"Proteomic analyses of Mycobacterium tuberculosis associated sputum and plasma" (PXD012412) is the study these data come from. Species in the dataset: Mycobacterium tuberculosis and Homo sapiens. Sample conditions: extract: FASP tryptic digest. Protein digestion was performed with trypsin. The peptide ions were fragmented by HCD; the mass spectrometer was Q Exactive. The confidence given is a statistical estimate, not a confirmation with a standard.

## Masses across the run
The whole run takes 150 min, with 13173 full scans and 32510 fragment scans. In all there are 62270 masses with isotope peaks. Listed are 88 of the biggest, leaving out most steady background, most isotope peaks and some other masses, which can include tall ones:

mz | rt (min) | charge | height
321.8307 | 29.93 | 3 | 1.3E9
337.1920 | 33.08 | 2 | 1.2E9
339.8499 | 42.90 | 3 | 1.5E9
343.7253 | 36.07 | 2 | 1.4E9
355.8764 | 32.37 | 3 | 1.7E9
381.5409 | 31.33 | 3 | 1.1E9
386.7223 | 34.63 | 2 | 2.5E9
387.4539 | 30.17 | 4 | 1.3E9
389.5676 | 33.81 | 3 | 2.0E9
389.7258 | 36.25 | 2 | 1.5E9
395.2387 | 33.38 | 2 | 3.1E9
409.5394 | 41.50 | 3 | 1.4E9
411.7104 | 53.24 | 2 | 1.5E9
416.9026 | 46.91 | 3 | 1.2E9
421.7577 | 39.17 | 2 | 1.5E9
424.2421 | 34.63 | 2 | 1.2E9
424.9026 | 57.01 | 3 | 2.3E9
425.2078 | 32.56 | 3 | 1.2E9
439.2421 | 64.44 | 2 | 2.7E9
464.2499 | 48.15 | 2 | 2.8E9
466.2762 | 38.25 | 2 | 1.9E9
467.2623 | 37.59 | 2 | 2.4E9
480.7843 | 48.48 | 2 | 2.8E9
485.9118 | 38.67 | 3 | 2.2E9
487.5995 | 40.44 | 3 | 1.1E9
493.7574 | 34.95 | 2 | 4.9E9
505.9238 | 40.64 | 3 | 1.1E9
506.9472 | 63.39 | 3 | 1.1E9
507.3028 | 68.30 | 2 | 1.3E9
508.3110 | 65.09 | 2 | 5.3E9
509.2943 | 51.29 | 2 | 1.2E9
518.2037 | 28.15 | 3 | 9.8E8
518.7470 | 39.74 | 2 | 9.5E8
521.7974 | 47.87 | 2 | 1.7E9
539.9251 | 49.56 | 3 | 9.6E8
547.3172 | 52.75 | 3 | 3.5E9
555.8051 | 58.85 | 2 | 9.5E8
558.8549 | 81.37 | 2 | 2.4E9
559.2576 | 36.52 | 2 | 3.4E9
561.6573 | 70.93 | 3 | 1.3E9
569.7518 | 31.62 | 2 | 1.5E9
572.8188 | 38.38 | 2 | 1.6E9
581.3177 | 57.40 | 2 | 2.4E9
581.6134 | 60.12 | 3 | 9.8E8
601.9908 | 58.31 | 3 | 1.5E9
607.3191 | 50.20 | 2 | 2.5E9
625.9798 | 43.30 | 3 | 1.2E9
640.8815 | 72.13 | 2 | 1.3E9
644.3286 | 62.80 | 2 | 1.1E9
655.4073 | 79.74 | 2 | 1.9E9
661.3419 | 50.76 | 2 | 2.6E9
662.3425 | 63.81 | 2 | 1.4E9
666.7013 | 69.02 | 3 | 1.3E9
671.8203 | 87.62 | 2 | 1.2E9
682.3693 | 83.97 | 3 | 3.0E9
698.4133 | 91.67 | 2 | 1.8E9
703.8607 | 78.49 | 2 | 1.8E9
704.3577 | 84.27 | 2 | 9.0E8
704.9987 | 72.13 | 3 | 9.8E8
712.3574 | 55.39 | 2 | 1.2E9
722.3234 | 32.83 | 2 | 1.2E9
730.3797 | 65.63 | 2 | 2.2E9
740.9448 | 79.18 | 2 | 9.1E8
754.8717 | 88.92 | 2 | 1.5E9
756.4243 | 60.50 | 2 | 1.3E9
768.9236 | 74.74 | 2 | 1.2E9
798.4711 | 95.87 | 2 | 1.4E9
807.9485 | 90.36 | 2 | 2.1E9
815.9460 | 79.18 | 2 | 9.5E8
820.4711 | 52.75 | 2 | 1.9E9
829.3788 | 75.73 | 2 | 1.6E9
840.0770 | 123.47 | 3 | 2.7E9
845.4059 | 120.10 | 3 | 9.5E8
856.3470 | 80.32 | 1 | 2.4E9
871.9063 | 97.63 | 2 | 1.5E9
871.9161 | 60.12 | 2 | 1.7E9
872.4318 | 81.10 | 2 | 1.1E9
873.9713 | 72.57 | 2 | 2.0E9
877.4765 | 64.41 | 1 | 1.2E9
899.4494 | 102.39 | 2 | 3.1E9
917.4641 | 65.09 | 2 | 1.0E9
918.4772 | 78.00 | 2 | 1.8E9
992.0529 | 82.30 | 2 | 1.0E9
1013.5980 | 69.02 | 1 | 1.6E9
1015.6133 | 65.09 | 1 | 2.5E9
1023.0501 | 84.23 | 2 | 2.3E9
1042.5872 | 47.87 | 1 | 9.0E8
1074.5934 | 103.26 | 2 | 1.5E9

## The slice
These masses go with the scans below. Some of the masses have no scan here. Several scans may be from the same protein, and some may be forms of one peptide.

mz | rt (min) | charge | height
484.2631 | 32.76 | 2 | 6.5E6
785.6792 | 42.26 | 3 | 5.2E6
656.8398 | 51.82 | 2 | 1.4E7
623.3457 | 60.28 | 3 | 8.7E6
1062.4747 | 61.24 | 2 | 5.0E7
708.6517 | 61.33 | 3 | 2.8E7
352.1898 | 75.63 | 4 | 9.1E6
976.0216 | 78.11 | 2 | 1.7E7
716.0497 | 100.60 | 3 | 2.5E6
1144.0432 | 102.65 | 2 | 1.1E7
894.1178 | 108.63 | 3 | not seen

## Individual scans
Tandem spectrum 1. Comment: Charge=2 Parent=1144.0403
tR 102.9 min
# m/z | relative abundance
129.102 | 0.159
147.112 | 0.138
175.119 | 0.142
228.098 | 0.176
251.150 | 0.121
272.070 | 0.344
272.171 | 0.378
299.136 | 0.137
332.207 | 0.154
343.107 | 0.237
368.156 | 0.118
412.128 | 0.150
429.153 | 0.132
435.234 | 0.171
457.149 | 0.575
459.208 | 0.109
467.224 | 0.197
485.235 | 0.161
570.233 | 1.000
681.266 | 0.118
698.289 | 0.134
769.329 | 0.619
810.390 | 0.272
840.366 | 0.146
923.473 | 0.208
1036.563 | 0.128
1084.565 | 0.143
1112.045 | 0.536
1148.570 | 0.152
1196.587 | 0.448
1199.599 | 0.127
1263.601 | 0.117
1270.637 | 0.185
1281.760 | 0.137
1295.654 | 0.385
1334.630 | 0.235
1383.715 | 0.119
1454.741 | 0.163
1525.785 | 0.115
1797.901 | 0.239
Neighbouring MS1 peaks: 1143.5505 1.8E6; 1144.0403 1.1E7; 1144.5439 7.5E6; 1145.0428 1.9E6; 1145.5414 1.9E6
Ions assigned: y1 at 147.112 | y10 at 1148.570 | y11 at 1263.601 | y12 at 1334.630 | b2 at 272.070 | b3 at 343.107 | b4 at 457.149 | b5 at 570.233 | b6 at 698.289 | b7 at 769.329 | b8 at 840.366 | y1-H2O at 129.102 | y10-CH4SO at 1084.565 | y11-CH4SO at 1199.599 | y12-CH4SO at 1270.637 | y13-CH4SO at 1383.715 | y15-CH4SO at 1525.785 | b6-NH3 at 681.266 | a4 at 429.153 | p-CH4SO(2+) at 1112.045
Match: (pyro)-QC(cam)ANLQAAIADAEQRGEM(ox)ALK (99%)

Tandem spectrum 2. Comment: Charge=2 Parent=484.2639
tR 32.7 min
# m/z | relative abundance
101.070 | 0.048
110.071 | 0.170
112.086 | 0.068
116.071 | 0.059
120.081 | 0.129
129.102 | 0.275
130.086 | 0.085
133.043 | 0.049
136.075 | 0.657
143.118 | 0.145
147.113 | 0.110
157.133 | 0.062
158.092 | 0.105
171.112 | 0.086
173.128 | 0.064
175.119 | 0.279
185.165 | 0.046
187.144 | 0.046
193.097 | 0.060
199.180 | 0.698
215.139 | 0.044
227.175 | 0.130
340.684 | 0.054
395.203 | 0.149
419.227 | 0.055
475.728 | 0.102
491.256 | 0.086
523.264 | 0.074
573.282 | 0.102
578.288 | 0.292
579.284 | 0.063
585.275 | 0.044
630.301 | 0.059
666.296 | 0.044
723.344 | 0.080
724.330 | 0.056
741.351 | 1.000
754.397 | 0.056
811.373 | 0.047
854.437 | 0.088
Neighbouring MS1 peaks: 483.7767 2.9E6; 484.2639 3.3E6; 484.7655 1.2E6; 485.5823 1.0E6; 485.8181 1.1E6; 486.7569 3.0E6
Ions assigned: y1 at 175.119 | y4 at 491.256 | y5 at 578.288 | y6 at 741.351 | y7 at 854.437 | b2 at 227.175 | y1-NH3 at 158.092 | y6-H2O at 723.344 | y6-NH3 at 724.330 | a2 at 199.180 | immonium R-NH3 at 112.086 | immonium Y at 136.075
Match: LIYSTNTR (99%)

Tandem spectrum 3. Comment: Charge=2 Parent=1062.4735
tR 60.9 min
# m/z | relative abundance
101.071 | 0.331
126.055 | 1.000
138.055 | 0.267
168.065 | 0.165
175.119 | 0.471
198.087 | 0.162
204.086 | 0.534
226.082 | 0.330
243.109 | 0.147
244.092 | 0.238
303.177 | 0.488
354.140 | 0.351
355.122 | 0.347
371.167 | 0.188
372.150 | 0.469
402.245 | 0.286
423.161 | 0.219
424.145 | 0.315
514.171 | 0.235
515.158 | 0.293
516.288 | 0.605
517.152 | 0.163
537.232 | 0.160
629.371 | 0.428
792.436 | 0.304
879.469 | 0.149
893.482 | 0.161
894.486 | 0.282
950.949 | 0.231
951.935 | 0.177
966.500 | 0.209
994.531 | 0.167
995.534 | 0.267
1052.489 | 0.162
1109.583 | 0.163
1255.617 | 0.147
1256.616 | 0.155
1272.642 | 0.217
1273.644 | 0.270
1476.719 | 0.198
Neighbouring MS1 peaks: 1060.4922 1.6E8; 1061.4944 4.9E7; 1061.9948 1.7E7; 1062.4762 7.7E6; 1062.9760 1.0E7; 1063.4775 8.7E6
Ions assigned: y1 at 175.119 | y2 at 303.177 | y3 at 402.245 | y4 at 516.288 | y5 at 629.371 | y6 at 792.436 | y7 at 879.469 | y8 at 966.500 | b2 at 243.109 | b3 at 371.167 | b2-NH3 at 226.082 | b3-NH3 at 354.140 | b4-NH3 at 514.171 | a1 at 101.071
Match: QNQC(cam)FYN(hexnac)SSYLNVQR (85%)

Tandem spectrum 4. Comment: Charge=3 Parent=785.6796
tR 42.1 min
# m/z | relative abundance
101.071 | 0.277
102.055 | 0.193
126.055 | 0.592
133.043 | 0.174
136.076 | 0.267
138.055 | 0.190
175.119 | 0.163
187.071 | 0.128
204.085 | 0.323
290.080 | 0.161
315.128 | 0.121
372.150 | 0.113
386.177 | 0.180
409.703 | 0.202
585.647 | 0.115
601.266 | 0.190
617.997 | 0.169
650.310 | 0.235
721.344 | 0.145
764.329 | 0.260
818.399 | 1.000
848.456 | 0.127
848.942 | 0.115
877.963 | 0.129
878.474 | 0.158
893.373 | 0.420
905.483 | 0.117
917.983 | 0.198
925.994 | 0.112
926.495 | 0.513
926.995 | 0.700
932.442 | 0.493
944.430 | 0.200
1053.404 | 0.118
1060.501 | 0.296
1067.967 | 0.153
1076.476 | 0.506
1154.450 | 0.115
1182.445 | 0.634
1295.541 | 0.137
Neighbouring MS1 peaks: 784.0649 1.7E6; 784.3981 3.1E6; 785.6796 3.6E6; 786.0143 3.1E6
Ions assigned: y1 at 175.119 | y4 at 650.310 | y5 at 721.344 | y6 at 818.399 | y6(2+) at 409.703 | y7 at 932.442 | y8 at 1060.501 | b3 at 386.177 | b6 at 601.266 | b7 at 764.329 | b8 at 893.373 | b9 at 1053.404 | b10 at 1182.445 | b11 at 1295.541 | a10 at 1154.450 | DA internal at 187.071 | EC(cam) internal at 290.080 | immonium Q at 101.071 | immonium E at 102.055 | immonium C(cam) at 133.043 | immonium Y at 136.076
Match: RNDAGSYEC(cam)EIQNPASAN(hexnac)R (75%); else RNDAGSYEC(cam)EIQNPAS(hexnac)ANR (15%)
The site of the modification is ambiguous.

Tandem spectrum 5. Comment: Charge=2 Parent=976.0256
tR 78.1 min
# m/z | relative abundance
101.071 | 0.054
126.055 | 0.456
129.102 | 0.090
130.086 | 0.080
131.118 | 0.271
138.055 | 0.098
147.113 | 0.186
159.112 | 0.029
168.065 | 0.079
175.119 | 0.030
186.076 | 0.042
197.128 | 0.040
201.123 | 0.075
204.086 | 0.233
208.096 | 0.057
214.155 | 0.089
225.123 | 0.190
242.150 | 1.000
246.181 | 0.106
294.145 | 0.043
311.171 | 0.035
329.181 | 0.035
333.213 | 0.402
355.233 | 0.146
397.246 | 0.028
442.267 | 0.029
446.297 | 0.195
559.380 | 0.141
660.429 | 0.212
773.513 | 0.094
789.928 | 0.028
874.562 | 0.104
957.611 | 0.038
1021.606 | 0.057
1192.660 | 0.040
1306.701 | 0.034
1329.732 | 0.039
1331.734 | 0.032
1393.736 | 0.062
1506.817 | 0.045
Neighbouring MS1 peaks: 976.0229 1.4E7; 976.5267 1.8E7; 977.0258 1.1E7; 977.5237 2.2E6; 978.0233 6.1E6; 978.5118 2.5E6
Ions assigned: y1 at 147.113 | y2 at 246.181 | y3 at 333.213 | y4 at 446.297 | y5 at 559.380 | y6 at 660.429 | y7 at 773.513 | y8 at 874.562 | y11 at 1192.660 | b2 at 242.150 | b3 at 355.233 | b4 at 442.267 | y1-H2O at 129.102 | y1-NH3 at 130.086 | b2-NH3 at 225.123 | a2 at 214.155 | LS internal at 201.123 | QLS-H2O internal at 311.171 | QLS internal at 329.181 | immonium Q at 101.071
Match: LQLSN(hexnac)GNM(ox)TLTLLSVK (65%); else LQLS(hexnac)NGNM(ox)TLTLLSVK (20%)
The site of the modification is ambiguous.

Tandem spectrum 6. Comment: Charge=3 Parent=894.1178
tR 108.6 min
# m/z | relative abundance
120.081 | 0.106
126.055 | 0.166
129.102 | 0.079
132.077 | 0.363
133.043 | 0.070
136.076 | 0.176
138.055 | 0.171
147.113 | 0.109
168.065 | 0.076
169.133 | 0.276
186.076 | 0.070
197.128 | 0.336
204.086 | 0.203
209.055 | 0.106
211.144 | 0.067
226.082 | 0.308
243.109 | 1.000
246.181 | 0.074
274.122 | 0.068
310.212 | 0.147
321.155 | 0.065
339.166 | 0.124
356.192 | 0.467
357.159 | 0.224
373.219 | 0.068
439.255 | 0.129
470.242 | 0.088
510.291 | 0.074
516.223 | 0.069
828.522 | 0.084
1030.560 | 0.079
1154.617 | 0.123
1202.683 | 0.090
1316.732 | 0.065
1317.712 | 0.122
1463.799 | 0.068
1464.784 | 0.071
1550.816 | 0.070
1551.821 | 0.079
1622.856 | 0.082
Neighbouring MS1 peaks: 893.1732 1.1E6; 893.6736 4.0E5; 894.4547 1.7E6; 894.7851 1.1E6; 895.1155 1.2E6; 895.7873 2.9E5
Ions assigned: y1 at 147.113 | y2 at 246.181 | y4 at 510.291 | b12 at 1550.816 | y1-H2O at 129.102 | immonium C(cam) at 133.043 | immonium Y at 136.076 | b12 13C at 1551.821
Match: LLDIAC(cam)WIHHKYNSDKSSTYVK via the M+2 peak (60%)

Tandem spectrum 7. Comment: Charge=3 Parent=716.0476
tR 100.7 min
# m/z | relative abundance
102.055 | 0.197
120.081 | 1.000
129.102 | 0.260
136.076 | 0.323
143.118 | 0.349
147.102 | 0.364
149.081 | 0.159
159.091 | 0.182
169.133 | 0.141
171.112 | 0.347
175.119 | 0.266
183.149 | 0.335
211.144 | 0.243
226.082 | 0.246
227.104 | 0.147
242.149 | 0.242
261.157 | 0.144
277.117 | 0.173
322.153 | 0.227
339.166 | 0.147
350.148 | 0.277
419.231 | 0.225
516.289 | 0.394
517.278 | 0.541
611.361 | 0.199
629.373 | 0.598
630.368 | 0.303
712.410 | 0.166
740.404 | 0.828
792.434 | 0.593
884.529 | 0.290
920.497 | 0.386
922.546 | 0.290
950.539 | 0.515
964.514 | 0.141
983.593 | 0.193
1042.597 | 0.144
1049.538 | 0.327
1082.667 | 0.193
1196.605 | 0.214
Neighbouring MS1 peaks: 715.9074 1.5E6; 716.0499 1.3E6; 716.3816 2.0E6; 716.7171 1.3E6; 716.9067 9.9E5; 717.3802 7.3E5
Ions assigned: y1 at 175.119 | y4 at 516.289 | y5 at 629.373 | y6 at 792.434 | y7 at 920.497 | y8 at 1049.538 | y9 at 1196.605 | b5 at 611.361 | b6 at 740.404 | b7(2+) at 419.231 | b8 at 950.539 | b2-NH3(2+) at 120.081 | a6 at 712.410 | a8 at 922.546 | PL-CO internal at 183.149 | PL internal at 211.144 | EP internal at 227.104 | FE internal at 277.117 | immonium E at 102.055 | immonium Y at 136.076
Match: VRQNLEPLFEQYINNLR (99%)

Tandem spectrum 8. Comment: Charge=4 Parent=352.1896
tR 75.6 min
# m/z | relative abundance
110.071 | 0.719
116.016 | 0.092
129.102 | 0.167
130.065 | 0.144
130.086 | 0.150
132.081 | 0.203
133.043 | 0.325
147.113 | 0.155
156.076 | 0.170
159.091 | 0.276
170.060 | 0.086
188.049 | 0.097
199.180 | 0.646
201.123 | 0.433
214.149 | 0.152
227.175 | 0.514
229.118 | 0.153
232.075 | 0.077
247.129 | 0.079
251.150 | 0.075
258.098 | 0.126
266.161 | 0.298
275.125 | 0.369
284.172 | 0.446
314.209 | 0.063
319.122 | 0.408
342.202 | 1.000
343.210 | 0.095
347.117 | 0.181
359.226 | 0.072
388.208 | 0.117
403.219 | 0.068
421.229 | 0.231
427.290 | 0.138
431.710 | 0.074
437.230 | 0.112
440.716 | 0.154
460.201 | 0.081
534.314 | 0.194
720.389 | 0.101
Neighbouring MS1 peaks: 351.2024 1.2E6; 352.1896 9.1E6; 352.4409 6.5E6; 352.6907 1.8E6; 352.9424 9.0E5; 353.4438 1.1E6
Ions assigned: y1 at 147.113 | y2 at 284.172 | y3 at 421.229 | y4 at 534.314 | y5 at 720.389 | y6(2+) at 440.716 | b2 at 227.175 | b3 at 342.202 | y1-H2O at 129.102 | y1-NH3 at 130.086 | y2-H2O at 266.161 | y3-H2O at 403.219 | a2 at 199.180 | a3 at 314.209 | LD-CO internal at 201.123 | LD internal at 229.118 | AC(cam) internal at 232.075 | HH-CO internal at 247.129 | IH internal at 251.150 | HH internal at 275.125 | C(cam)W-CO internal at 319.122 | C(cam)W internal at 347.117 | IHH internal at 388.208 | WIH internal at 437.230 | C(cam)WI internal at 460.201 | immonium H at 110.071 | immonium C(cam) at 133.043 | immonium W at 159.091
Match: LLDIAC(cam)WIHHK (99%)

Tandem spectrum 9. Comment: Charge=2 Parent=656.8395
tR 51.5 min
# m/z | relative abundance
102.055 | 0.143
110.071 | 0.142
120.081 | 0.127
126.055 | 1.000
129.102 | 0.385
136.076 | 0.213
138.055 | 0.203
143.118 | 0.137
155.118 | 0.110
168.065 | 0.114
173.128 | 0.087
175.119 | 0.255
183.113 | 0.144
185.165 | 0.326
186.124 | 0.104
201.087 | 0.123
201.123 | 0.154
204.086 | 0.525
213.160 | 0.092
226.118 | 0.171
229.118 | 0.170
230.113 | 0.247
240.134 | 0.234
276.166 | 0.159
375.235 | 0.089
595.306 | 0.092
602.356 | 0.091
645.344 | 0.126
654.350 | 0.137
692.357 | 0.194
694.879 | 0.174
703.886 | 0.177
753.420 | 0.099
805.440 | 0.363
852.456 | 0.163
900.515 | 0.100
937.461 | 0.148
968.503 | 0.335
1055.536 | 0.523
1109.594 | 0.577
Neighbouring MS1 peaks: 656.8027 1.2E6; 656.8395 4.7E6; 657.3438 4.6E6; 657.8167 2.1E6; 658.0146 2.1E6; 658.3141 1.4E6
Ions assigned: y1 at 175.119 | y2 at 276.166 | y3 at 375.235 | y4 at 692.357 | y5 at 805.440 | y6 at 968.503 | y7 at 1055.536 | b3-H2O at 240.134 | immonium Y at 136.076
Match: GSLSYLN(hexnac)VTR (90%)

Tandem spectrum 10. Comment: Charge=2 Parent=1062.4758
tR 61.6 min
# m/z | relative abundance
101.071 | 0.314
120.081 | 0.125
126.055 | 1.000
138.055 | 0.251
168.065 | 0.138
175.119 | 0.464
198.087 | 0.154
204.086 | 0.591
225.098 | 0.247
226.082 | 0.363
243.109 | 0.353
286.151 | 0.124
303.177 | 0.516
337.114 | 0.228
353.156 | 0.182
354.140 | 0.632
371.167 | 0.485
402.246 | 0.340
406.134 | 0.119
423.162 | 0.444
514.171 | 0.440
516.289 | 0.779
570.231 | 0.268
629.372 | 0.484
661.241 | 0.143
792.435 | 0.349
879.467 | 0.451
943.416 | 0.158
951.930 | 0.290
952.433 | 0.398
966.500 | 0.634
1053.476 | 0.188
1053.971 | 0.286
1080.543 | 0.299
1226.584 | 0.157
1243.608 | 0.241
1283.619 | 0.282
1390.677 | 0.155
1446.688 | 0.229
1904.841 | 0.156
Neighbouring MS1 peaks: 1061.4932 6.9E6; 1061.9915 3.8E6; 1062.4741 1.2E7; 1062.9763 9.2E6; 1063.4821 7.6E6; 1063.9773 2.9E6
Same precursor as scan 3. Recurring here: scan 3's y1, y2, y3, y4, y5, y6, y7 and y8.
Ions assigned: y1 at 175.119 | y2 at 303.177 | y3 at 402.246 | y4 at 516.289 | y5 at 629.372 | y6 at 792.435 | y7 at 879.467 | y8 at 966.500 | y9 at 1283.619 | y10 at 1446.688 | b2 at 243.109 | b3 at 371.167 | y2-NH3 at 286.151 | b2-H2O at 225.098 | b2-NH3 at 226.082 | b3-H2O at 353.156 | b3-NH3 at 354.140 | b4-NH3 at 514.171 | b5-NH3 at 661.241 | a1 at 101.071 | p-H2O(2+) at 1053.476 | p-NH3(2+) at 1053.971 | immonium F at 120.081
Match: QNQC(cam)FYN(hexnac)SSYLNVQR (85%)

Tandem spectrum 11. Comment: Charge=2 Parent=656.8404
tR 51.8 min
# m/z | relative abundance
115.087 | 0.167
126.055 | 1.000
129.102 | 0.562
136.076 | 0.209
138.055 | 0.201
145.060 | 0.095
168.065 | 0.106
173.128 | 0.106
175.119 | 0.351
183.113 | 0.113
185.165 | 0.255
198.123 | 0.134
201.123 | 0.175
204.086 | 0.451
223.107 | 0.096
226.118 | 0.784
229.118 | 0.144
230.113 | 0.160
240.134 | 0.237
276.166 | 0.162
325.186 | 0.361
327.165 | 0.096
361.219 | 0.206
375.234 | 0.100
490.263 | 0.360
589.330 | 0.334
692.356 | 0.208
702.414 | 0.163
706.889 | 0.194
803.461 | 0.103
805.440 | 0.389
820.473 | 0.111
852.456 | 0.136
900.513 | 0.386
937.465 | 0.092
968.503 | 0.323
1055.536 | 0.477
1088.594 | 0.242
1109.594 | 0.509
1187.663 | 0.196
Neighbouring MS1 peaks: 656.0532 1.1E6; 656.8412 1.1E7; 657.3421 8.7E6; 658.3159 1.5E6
Same precursor as scan 9 and at about the same time. Shared peaks include that scan's y1, y2, y3, y4, y5, y6 and y7.
Ions assigned: y1 at 175.119 | y2 at 276.166 | y3 at 375.234 | y4 at 692.356 | y5 at 805.440 | y6 at 968.503 | y7 at 1055.536 | b2 at 145.060 | b3-H2O at 240.134 | b4-H2O at 327.165 | immonium Y at 136.076
Match: GSLSYLN(hexnac)VTR (90%)

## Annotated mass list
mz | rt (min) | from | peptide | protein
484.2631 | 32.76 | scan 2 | LIYSTNTR | IGLV8-61
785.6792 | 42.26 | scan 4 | RNDAGSYEC(cam)EIQNPASAN(hexnac)R (site uncertain) | CEACAM6
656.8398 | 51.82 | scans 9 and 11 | GSLSYLN(hexnac)VTR | CTSD
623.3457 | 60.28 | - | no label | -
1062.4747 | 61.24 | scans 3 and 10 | QNQC(cam)FYN(hexnac)SSYLNVQR | ORM2
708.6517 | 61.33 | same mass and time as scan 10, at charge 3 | QNQC(cam)FYN(hexnac)SSYLNVQR | ORM2
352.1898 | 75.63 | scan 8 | LLDIAC(cam)WIHHK | CTSD
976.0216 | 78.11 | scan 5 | LQLSN(hexnac)GNM(ox)TLTLLSVK (site uncertain) | CEACAM6
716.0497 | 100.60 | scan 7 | VRQNLEPLFEQYINNLR | KRT6A (or a close relative), a contaminant
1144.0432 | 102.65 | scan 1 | (pyro)-QC(cam)ANLQAAIADAEQRGEM(ox)ALK | KRT6A (or a close relative), a contaminant
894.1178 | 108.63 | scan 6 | LLDIAC(cam)WIHHKYNSDKSSTYVK via the M+2 peak (uncertain) | CTSD, if the peptide is right

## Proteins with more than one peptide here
- Scans 1 and 7: 2 peptides of Keratin, type II cytoskeletal 6A (KRT6A, P02538), a common contaminant. These scans cover residues 206-222 and 401-421 of its 564 residues. Each could also come from a close relative.
- Scans 4 and 5: 2 peptides of Cell adhesion molecule CEACAM6 (CEACAM6, P40199). These scans cover residues 191-225 of its 344 residues.
- Scans 8, 9 and 11: 2 peptides of Cathepsin D (CTSD, P07339). These scans cover residues 112-122 and 257-266 of its 412 residues. Scan 6 may belong here too.